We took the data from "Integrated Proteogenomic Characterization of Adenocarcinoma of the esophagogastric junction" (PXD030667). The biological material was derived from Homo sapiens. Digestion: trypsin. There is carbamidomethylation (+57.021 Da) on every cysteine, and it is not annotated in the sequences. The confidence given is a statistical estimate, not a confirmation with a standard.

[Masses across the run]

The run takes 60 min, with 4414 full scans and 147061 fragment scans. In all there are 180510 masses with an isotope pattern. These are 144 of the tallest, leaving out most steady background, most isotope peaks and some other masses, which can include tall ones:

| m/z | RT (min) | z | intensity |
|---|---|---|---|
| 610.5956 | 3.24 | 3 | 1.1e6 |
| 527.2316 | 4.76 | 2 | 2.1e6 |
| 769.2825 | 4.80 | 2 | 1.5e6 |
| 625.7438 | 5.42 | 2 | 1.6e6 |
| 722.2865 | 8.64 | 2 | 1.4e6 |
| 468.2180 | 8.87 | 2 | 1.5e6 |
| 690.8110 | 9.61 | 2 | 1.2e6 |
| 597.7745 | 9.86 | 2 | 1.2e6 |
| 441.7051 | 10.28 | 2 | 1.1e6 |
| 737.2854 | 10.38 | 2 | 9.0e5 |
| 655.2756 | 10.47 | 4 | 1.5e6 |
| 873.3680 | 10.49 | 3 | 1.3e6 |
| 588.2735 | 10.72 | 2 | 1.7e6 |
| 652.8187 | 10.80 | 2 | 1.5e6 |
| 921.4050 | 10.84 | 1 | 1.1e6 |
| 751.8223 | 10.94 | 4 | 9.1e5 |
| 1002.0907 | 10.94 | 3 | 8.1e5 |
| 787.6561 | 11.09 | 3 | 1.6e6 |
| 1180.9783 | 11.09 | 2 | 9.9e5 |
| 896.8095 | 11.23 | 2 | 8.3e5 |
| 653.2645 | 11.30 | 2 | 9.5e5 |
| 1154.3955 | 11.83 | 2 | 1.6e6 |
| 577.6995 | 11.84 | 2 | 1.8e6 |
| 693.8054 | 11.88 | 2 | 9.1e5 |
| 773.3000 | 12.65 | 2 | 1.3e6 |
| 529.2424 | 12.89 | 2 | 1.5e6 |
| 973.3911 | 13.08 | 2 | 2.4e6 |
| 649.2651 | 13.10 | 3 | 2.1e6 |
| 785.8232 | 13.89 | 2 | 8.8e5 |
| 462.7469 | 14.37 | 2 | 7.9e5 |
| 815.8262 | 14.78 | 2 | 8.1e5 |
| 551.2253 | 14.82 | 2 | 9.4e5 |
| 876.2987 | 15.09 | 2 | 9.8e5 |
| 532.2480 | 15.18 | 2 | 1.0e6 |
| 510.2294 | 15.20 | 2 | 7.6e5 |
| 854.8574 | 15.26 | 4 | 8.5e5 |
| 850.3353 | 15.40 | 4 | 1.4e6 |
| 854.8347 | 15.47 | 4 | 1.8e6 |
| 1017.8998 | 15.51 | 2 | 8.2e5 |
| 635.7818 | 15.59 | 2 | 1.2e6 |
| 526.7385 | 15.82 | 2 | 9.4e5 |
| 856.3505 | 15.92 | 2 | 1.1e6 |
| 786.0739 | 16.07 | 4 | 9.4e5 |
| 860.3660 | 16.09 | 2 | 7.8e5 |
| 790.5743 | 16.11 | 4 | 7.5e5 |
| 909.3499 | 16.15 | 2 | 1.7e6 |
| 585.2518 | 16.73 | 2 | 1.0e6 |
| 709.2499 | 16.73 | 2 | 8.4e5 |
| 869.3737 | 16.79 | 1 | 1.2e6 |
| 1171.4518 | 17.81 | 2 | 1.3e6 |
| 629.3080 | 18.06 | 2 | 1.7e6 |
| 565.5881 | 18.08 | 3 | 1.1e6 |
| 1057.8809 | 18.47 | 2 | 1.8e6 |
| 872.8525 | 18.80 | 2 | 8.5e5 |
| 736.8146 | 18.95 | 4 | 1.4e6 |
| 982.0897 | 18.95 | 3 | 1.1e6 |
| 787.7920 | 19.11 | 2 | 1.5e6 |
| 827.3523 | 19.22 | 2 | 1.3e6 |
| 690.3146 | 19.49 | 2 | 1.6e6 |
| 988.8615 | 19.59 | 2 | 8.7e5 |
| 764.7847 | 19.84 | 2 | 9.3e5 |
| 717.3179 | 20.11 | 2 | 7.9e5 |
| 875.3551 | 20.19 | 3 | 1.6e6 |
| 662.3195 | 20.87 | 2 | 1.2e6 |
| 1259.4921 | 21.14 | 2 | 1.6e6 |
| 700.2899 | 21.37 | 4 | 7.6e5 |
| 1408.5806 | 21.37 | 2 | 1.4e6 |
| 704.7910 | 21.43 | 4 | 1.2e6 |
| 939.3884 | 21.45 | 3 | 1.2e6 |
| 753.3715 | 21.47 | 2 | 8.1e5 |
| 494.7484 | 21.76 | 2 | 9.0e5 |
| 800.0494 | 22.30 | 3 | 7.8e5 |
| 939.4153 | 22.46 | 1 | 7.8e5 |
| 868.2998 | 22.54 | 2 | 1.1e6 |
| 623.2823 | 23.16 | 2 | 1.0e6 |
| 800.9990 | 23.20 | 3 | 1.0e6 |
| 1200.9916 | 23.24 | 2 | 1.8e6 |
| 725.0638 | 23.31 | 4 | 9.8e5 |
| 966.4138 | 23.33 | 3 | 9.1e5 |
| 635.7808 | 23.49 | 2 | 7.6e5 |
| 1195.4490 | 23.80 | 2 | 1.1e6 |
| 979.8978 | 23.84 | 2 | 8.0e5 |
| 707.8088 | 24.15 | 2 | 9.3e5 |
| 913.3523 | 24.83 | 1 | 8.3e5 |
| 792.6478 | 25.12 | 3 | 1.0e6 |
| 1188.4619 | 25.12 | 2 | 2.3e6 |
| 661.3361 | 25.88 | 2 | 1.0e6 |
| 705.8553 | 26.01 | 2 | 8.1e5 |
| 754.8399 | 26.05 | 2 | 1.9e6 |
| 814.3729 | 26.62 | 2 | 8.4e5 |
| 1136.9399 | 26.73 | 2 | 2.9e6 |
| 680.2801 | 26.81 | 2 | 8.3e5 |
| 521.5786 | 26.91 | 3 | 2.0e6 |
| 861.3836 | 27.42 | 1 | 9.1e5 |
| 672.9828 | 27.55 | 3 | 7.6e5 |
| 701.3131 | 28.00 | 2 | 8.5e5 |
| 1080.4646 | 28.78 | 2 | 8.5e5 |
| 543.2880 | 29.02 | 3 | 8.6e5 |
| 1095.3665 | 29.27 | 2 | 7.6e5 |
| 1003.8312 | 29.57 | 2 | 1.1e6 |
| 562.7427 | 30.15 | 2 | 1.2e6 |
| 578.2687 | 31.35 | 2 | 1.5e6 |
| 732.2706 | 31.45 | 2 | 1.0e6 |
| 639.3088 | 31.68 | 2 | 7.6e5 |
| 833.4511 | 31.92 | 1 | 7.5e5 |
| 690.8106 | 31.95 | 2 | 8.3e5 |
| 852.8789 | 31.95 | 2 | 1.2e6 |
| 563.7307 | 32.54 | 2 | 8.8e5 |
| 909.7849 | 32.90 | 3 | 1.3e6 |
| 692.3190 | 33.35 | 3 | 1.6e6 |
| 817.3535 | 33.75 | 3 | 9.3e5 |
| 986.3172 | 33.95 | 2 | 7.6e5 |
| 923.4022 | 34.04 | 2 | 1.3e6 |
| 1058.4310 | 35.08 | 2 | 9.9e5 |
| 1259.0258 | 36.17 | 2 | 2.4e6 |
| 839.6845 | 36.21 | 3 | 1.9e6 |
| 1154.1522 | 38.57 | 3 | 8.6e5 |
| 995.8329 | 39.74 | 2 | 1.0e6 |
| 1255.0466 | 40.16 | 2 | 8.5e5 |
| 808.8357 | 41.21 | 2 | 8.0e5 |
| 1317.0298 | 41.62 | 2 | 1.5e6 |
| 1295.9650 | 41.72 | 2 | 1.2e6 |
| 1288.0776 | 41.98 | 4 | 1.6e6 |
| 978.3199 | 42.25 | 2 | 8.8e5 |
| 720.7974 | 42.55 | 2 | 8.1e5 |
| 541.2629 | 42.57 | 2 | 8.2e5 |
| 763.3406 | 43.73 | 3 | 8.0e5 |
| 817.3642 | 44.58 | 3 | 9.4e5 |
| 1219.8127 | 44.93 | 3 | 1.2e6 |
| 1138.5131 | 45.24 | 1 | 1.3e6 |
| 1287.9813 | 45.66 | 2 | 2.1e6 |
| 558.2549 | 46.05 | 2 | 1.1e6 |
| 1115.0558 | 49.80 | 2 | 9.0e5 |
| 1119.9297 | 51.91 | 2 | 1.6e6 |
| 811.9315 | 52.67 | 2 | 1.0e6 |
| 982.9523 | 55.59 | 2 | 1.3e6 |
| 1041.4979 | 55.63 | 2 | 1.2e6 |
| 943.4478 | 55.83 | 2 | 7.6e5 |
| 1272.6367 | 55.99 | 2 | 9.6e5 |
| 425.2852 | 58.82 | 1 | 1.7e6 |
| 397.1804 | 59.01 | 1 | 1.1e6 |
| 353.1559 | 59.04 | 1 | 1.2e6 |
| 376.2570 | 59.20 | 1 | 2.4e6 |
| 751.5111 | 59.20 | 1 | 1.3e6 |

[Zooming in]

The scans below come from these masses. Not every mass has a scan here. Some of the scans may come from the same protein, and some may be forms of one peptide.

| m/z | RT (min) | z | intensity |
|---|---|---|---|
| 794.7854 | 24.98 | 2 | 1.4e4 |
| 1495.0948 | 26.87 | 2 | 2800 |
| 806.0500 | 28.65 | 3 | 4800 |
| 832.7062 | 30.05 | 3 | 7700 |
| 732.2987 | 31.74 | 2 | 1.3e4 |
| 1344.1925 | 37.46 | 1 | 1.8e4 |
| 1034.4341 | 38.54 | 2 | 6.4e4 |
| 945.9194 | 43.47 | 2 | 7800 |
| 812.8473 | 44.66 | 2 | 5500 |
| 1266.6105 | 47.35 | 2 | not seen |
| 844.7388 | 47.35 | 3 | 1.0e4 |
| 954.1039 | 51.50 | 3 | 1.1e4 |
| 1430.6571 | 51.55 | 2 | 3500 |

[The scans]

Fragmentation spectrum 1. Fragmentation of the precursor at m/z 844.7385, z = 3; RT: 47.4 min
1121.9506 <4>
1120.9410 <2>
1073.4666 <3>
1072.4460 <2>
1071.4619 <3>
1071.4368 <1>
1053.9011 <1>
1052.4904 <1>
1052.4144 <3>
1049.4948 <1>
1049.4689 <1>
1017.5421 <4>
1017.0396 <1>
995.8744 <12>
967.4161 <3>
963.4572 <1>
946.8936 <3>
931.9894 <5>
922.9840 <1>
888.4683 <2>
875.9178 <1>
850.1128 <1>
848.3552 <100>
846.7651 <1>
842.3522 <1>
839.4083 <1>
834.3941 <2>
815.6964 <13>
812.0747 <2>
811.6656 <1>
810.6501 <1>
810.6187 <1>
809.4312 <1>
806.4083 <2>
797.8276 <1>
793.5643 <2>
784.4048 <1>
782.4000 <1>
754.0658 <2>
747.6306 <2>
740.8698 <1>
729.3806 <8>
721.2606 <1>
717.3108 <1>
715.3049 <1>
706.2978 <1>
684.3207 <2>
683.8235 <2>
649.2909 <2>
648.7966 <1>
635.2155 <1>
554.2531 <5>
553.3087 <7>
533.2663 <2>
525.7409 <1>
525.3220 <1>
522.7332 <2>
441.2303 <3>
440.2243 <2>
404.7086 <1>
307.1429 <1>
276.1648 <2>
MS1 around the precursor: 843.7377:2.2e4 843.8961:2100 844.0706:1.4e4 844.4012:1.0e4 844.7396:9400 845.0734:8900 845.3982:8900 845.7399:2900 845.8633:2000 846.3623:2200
Matches:
* S[Phospho]SSGTGLSSPPLATQTVVPLQHCK | very weak, 35%
* SS[Phospho]SGTGLSSPPLATQTVVPLQHCK | very weak, 20%
* SSS[Phospho]GTGLSSPPLATQTVVPLQHCK | very weak, 20%
* SSSGT[Phospho]GLSSPPLATQTVVPLQHCK | very weak, 10%
* anything else | very weak, 15%
From: Transmembrane protein 39B (TMEM39B, Q9GZU3)
What each peak is (top candidate):
- 307.1429: y2+
- 441.2303: y7++
- 782.4000: y6+
- 812.0747: precursor-H3PO4+++
- 888.4683: y16++
- 922.9840: y17-H2O++
- 931.9894: y17++
- 1017.0396: y19++

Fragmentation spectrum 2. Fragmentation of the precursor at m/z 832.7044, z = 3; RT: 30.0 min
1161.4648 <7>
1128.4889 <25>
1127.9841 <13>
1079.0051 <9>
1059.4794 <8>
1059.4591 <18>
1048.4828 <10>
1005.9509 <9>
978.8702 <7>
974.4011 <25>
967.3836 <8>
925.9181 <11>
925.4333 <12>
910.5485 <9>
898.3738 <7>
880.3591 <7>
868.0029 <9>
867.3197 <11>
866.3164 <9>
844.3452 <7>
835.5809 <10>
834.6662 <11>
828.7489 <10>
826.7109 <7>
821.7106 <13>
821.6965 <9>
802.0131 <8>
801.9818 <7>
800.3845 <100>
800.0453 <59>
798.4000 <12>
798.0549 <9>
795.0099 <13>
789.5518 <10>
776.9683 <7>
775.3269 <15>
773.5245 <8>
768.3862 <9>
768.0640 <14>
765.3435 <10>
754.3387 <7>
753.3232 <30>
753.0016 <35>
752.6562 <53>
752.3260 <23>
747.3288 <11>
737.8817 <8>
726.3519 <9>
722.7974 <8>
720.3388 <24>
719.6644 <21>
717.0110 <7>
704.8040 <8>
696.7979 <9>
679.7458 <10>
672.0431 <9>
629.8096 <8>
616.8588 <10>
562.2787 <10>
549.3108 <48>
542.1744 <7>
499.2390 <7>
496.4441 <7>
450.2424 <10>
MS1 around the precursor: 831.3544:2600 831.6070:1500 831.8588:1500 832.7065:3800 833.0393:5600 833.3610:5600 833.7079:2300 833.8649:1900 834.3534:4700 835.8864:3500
Matches:
* LQHAVPADDGTTRS[Phospho]PSIDS[Phospho]IQK | very weak, 30%
* LQHAVPADDGTTRS[Phospho]PS[Phospho]IDSIQK | very weak, 25%
* LQHAVPADDGTTRSPS[Phospho]IDS[Phospho]IQK | very weak, 10%
* anything else | very weak, 35%
From: Plakophilin-4 (PKP4, Q99569), if the peptide is right
What each peak is (top candidate):
- 450.2424: b4+
- 549.3108: b5+
- 752.3260: y20+++
- 752.6562: y20+++ iso1
- 765.3435: b14++
- 775.3269: y13++
- 795.0099: y21+++
- 800.0453: precursor-H3PO4+++
- 800.3845: precursor-H3PO4+++ iso1
- 974.4011: y17++
- 1005.9509: b19-H3PO4++
- 1059.4591: y19++
- 1079.0051: y20-H3PO4++
- 1127.9841: y20++
- 1128.4889: y20++ iso1

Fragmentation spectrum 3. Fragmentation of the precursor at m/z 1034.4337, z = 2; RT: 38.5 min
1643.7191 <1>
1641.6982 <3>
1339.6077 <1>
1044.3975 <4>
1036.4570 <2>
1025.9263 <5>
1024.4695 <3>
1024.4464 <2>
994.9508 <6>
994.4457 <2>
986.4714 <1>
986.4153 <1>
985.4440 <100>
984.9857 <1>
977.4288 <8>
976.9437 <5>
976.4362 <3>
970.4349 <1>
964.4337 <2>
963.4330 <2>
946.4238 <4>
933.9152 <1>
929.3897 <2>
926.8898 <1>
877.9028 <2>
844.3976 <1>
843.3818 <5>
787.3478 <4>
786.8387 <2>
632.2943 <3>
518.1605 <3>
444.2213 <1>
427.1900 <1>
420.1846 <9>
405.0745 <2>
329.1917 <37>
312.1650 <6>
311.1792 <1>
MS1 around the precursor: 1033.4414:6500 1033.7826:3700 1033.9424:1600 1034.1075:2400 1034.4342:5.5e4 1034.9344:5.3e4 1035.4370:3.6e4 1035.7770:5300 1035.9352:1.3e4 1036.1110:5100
Matches: unassigned

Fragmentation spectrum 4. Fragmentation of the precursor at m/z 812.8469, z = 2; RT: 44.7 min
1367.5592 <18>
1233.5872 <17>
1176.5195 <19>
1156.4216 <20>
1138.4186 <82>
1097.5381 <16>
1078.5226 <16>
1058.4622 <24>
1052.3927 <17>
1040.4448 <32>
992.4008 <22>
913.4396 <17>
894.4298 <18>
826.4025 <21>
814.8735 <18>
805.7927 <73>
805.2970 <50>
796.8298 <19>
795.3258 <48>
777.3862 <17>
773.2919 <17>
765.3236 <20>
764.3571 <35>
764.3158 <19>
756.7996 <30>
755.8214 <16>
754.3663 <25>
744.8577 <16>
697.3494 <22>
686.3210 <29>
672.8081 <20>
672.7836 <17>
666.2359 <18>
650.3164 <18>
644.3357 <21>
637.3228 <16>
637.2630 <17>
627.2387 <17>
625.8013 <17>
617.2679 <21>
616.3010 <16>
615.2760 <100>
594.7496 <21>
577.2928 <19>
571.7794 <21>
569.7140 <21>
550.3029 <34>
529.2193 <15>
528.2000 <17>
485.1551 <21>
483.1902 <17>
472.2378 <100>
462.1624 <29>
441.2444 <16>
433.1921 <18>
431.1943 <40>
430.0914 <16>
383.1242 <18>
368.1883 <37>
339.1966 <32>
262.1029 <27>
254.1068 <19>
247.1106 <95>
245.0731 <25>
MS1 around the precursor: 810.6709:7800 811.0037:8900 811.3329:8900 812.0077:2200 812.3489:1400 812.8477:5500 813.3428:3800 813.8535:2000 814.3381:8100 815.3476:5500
Matches:
* AQSVS[Phospho]LEGSAPSPSPM | moderate, 75%
* AQS[Phospho]VSLEGSAPSPSPM | very weak, 15%
From: RAS guanyl-releasing protein 2 (RASGRP2, Q7LDG7)
What each peak is (top candidate):
- 247.1106: y2+
- 368.1883: b4-H2O+
- 431.1943: y4+
- 615.2760: y6+
- 686.3210: y7+
- 697.3494: b7-H3PO4+
- 754.3663: b8-H3PO4+
- 795.3258: b7+
- 992.4008: b10-H2O+

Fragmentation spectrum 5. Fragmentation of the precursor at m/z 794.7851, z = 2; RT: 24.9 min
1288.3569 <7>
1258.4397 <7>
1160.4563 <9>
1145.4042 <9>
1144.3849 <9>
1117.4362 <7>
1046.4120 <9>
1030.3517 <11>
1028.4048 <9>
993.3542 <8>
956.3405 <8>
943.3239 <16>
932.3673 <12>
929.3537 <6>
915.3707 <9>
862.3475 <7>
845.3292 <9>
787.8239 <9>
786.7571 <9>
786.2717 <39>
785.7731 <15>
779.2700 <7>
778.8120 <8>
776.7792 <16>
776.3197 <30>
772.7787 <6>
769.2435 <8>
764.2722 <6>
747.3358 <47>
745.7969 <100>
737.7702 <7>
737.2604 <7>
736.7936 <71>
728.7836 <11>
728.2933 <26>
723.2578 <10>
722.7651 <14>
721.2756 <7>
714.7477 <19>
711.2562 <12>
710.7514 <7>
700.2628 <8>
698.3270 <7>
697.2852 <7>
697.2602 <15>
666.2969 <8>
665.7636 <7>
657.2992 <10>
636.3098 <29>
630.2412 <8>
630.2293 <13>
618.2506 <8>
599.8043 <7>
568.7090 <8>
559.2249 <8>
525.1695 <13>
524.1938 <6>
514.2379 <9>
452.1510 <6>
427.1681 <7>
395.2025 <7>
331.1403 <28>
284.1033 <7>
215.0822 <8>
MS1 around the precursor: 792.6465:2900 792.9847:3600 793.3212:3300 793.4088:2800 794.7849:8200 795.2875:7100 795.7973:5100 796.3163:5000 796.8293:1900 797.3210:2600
Matches:
* SGWNNSS[Phospho]FDDDHK | very strong, 98%
From: Plakophilin-4 (PKP4, Q99569)
What each peak is:
- 331.1403: b3+
- 427.1681: b4-H2O+
- 559.2249: b5+
- 722.7651: y11++
- 745.7969: precursor-H3PO4++
- 776.3197: y6+
- 785.7731: precursor-H2O++
- 786.2717: precursor-NH3++
- 862.3475: b8-H3PO4+
- 932.3673: y8-H3PO4+
- 943.3239: y7+
- 1030.3517: y8+
- 1046.4120: y9-H3PO4+
- 1144.3849: y9+
- 1160.4563: y10-H3PO4+
- 1258.4397: y10+

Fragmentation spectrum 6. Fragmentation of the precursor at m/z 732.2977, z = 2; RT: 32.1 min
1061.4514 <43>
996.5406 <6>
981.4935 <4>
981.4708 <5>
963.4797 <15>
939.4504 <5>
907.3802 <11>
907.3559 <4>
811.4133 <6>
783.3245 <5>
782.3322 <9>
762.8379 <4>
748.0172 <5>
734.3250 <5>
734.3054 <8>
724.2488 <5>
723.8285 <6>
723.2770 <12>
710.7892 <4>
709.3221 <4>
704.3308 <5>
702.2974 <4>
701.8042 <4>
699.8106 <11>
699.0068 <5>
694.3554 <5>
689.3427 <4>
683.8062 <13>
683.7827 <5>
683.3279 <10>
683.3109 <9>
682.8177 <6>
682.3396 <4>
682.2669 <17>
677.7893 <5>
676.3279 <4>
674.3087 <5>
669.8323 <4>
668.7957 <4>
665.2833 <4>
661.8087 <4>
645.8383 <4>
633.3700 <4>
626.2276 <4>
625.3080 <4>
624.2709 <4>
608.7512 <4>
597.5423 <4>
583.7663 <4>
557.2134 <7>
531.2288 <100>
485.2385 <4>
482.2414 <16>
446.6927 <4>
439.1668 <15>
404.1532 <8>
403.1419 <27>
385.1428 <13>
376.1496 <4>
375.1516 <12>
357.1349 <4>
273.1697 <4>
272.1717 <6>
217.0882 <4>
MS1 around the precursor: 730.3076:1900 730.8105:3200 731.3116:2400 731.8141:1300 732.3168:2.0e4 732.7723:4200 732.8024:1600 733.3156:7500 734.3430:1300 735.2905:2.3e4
Matches:
* TDGEPGPQGWS[Phospho]PR | very strong, 99%
From: dCTP pyrophosphatase 1 (DCTPP1, Q9H773)
What each peak is:
- 272.1717: y2+
- 375.1516: a4+
- 385.1428: b4-H2O+
- 403.1419: b4+
- 439.1668: y3+
- 482.2414: y9-H3PO4++
- 531.2288: y9++
- 557.2134: b6+
- 624.2709: y11++
- 682.2669: y5+
- 683.3109: precursor-H3PO4++
- 683.8062: precursor-H3PO4++ iso1
- 782.3322: b8+
- 907.3802: y7+
- 963.4797: y9-H3PO4+
- 1061.4514: y9+

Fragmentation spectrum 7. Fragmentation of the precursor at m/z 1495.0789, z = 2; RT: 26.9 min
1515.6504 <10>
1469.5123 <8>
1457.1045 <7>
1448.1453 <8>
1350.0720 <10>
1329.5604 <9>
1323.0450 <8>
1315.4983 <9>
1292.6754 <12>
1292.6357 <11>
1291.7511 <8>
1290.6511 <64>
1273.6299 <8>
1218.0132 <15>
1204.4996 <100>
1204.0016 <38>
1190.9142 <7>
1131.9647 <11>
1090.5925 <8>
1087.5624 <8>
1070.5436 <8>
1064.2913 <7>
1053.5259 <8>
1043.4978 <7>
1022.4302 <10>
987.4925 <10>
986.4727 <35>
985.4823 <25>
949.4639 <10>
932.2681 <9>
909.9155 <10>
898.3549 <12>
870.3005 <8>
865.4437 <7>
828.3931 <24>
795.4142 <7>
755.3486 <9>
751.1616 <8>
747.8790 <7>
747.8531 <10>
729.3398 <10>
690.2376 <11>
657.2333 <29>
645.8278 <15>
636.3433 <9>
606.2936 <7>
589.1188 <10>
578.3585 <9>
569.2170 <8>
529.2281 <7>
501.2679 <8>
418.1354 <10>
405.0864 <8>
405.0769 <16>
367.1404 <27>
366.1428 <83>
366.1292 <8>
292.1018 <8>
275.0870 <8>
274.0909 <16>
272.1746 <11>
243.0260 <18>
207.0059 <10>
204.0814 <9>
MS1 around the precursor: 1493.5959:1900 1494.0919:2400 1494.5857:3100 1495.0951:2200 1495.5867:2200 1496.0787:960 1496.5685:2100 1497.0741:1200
Matches: unidentified

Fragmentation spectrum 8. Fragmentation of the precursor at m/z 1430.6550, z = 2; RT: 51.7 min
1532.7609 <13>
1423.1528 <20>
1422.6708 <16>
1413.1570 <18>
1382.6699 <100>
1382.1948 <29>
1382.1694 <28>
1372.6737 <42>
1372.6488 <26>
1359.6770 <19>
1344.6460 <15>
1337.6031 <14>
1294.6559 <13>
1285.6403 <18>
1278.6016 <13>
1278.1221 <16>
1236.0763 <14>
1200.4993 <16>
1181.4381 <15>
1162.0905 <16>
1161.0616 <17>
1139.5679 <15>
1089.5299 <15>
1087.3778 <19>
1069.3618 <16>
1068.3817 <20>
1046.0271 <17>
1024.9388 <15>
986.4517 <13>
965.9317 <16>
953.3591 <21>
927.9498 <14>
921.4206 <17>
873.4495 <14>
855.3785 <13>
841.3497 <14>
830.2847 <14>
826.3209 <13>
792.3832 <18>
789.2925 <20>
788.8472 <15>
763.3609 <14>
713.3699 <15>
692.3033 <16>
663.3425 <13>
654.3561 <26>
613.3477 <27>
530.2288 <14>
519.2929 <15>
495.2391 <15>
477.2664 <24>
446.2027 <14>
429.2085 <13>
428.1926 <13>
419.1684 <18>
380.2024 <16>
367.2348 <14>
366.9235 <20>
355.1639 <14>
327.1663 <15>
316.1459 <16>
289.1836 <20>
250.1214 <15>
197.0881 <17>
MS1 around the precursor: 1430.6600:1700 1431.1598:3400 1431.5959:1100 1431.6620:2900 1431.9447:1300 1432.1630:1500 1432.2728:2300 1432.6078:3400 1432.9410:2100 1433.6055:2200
Matches:
* S[Phospho]SPTSPTSCTPPPRPPVLEEWTSAAK | very weak, 25%
* SSPTS[Phospho]PTSCTPPPRPPVLEEWTSAAK | very weak, 25%
* SS[Phospho]PTSPTSCTPPPRPPVLEEWTSAAK | very weak, 25%
* SSPT[Phospho]SPTSCTPPPRPPVLEEWTSAAK | very weak, 5%
* anything else | very weak, 20%
From: RAS guanyl-releasing protein 2 (RASGRP2, Q7LDG7), if the peptide is right
What each peak is (top candidate):
- 289.1836: y3+
- 355.1639: b4-H3PO4+
- 477.2664: y5+
- 663.3425: y6+
- 792.3832: y7+
- 855.3785: b16-H2O++
- 921.4206: y8+
- 1068.3817: b10-H2O+
- 1161.0616: y21++
- 1294.6559: y24-H2O++

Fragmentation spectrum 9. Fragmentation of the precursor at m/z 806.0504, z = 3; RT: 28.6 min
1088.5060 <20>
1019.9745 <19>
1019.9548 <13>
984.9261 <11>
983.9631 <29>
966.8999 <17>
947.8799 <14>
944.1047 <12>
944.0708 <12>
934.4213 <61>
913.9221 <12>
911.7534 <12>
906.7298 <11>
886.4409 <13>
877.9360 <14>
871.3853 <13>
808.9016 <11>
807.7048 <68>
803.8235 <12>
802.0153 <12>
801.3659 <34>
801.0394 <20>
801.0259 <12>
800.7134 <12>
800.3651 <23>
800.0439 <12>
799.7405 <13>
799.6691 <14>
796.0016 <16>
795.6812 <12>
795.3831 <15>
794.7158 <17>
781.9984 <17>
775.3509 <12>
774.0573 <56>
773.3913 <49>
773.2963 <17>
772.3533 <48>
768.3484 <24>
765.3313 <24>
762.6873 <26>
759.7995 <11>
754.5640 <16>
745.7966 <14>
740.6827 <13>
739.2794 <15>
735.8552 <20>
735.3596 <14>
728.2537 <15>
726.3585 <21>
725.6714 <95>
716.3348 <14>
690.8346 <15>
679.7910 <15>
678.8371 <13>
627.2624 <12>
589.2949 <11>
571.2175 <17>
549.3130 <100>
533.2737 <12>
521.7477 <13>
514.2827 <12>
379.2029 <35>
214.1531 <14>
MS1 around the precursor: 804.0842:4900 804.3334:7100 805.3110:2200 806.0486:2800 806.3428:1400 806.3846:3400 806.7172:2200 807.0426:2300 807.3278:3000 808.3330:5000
Matches:
* LQHAVPADDGTTRS[Phospho]PSIDSIQK | weak, 55%
* LQHAVPADDGTTRSPS[Phospho]IDSIQK | very weak, 15%
* LQHAVPADDGTTRSPSIDS[Phospho]IQK | very weak, 5%
* LQHAVPADDGTT[Phospho]RSPSIDSIQK | very weak, 5%
* anything else | very weak, 20%
From: Plakophilin-4 (PKP4, Q99569)
What each peak is (top candidate):
- 214.1531: a2+
- 379.2029: b3+
- 549.3130: b5+
- 725.6714: y20+++
- 726.3585: y13-H2O++
- 735.3596: y13++
- 735.8552: y13++ iso1
- 765.3313: b14++
- 773.3913: precursor-H3PO4+++
- 800.0439: precursor-H2O+++
- 800.3651: precursor-NH3+++
- 913.9221: b17++
- 934.4213: y17++
- 983.9631: y18++
- 1088.5060: b11-NH3+

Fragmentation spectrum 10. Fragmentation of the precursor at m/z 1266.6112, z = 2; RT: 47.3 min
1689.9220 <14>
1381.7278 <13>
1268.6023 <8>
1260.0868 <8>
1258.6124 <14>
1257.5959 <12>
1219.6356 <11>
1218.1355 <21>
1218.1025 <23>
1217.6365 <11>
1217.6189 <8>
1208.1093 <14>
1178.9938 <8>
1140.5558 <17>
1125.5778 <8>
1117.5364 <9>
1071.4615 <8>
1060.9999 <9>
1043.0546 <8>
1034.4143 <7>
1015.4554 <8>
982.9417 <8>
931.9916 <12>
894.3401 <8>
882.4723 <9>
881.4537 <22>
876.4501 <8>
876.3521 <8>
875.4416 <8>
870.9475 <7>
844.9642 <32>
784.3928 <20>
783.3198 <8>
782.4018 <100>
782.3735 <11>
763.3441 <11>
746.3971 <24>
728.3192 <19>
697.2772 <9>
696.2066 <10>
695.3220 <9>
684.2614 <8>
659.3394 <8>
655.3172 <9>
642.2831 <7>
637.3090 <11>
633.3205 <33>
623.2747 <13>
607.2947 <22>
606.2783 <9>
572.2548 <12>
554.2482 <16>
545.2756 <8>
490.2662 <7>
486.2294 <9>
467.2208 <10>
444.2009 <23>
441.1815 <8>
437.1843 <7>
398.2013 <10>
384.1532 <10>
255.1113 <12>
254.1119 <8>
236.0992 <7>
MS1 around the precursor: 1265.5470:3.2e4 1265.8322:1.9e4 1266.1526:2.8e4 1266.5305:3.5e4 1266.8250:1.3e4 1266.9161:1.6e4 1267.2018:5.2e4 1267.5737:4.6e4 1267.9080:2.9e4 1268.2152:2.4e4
Matches:
* S[Phospho]SSGTGLSSPPLATQTVVPLQHCK | weak, 55%
* SS[Phospho]SGTGLSSPPLATQTVVPLQHCK | very weak, 15%
* SSS[Phospho]GTGLSSPPLATQTVVPLQHCK | very weak, 10%
* anything else | very weak, 20%
From: Transmembrane protein 39B (TMEM39B, Q9GZU3), if the peptide is right
What each peak is (top candidate):
- 444.2009: y3+
- 554.2482: y4-H2O+
- 572.2548: y4+
- 782.4018: y6+
- 844.9642: y15++
- 881.4537: y7+
- 931.9916: y17++
- 1217.6189: precursor-H3PO4++
- 1257.5959: precursor-H2O++
- 1381.7278: y12+

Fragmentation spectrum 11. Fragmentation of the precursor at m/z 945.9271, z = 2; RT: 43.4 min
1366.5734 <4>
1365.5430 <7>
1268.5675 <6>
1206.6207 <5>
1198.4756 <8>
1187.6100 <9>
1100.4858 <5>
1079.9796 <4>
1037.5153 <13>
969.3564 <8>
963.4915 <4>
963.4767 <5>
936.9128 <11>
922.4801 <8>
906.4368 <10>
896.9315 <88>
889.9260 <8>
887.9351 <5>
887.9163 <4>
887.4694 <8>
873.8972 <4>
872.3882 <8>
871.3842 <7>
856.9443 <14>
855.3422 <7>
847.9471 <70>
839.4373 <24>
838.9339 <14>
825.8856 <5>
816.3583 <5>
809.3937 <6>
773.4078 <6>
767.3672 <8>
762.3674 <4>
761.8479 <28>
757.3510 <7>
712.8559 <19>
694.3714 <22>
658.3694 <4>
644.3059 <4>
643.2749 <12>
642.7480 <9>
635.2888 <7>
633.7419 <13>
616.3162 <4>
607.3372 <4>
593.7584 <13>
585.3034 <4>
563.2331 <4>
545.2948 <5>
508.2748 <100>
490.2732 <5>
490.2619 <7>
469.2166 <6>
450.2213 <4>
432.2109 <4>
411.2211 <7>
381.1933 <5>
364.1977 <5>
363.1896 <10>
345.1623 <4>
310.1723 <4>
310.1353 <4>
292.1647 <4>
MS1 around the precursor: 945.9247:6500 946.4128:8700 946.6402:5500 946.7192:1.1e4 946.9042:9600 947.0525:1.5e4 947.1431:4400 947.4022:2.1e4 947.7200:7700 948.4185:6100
Matches:
* RHS[Phospho]S[Phospho]LIDIDSVPTYK | very strong, 99%
From: RAS guanyl-releasing protein 2 (RASGRP2, Q7LDG7)
What each peak is:
- 292.1647: y2-H2O+
- 310.1723: y2+
- 363.1896: b3-H3PO4+
- 411.2211: y3+
- 490.2619: y4-H2O+
- 508.2748: y4+
- 593.7584: b10-H3PO4++
- 607.3372: y5+
- 633.7419: b10-H2O++
- 642.7480: b10++
- 643.2749: b5-H3PO4+
- 694.3714: y6+
- 809.3937: y7+
- 871.3842: b7-H3PO4+
- 896.9315: precursor-H3PO4++
- 922.4801: y8+
- 936.9128: precursor-H2O++
- 969.3564: b7+
- 1037.5153: y9+
- 1365.5430: b11-H2O+

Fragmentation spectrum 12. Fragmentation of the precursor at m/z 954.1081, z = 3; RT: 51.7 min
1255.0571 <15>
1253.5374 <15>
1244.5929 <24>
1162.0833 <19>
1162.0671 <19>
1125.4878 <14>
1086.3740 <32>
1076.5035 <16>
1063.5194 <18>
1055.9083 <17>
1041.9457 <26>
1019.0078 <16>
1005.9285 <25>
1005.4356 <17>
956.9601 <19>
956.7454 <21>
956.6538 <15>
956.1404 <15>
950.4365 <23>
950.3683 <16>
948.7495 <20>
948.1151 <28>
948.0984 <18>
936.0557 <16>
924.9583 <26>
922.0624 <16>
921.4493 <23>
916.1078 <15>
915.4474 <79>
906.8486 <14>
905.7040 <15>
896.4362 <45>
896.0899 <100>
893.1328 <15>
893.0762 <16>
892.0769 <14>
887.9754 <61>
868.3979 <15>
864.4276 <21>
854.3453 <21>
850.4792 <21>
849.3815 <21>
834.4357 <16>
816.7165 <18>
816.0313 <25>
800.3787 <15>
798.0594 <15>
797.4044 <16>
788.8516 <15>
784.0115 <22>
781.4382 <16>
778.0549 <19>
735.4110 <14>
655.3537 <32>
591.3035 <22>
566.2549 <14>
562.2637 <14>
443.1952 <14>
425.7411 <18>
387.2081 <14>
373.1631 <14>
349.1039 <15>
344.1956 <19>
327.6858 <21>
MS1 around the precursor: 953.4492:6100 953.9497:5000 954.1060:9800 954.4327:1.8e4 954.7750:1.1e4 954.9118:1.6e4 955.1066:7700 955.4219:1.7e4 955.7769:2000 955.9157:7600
Matches: unassigned

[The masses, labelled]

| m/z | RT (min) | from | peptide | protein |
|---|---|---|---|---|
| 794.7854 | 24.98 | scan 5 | SGWNNSS[Phospho]FDDDHK | PKP4 |
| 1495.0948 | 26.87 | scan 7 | unknown | - |
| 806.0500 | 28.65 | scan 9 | LQHAVPADDGTTRS[Phospho]PSIDSIQK (site uncertain) | PKP4 |
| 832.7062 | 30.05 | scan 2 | LQHAVPADDGTTRS[Phospho]PSIDS[Phospho]IQK (only a guess) | PKP4, if the peptide is right |
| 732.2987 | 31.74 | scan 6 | TDGEPGPQGWS[Phospho]PR | DCTPP1 |
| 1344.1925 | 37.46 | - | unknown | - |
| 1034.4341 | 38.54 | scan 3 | unknown | - |
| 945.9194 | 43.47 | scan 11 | RHS[Phospho]S[Phospho]LIDIDSVPTYK | RASGRP2 |
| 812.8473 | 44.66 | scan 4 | AQSVS[Phospho]LEGSAPSPSPM (site uncertain) | RASGRP2 |
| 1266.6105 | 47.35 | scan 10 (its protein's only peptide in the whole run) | S[Phospho]SSGTGLSSPPLATQTVVPLQHCK (uncertain) | TMEM39B, if the peptide is right (rests on one peptide) |
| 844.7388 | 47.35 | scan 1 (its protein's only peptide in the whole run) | S[Phospho]SSGTGLSSPPLATQTVVPLQHCK (site uncertain) | TMEM39B (rests on one peptide) |
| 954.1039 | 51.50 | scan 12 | unknown | - |
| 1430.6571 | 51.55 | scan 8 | S[Phospho]SPTSPTSCTPPPRPPVLEEWTSAAK (only a guess) | RASGRP2, if the peptide is right |

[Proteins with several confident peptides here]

- Scans 4 and 11: 2 peptides of RAS guanyl-releasing protein 2 (RASGRP2, Q7LDG7). These scans cover residues 114-128 and 552-567 of its 609 residues. Scan 8 may belong here too.
- Scans 5 and 9: 2 peptides of Plakophilin-4 (PKP4, Q99569). These scans cover residues 497-518 and 669-681 of its 1192 residues. Scan 2 may belong here too.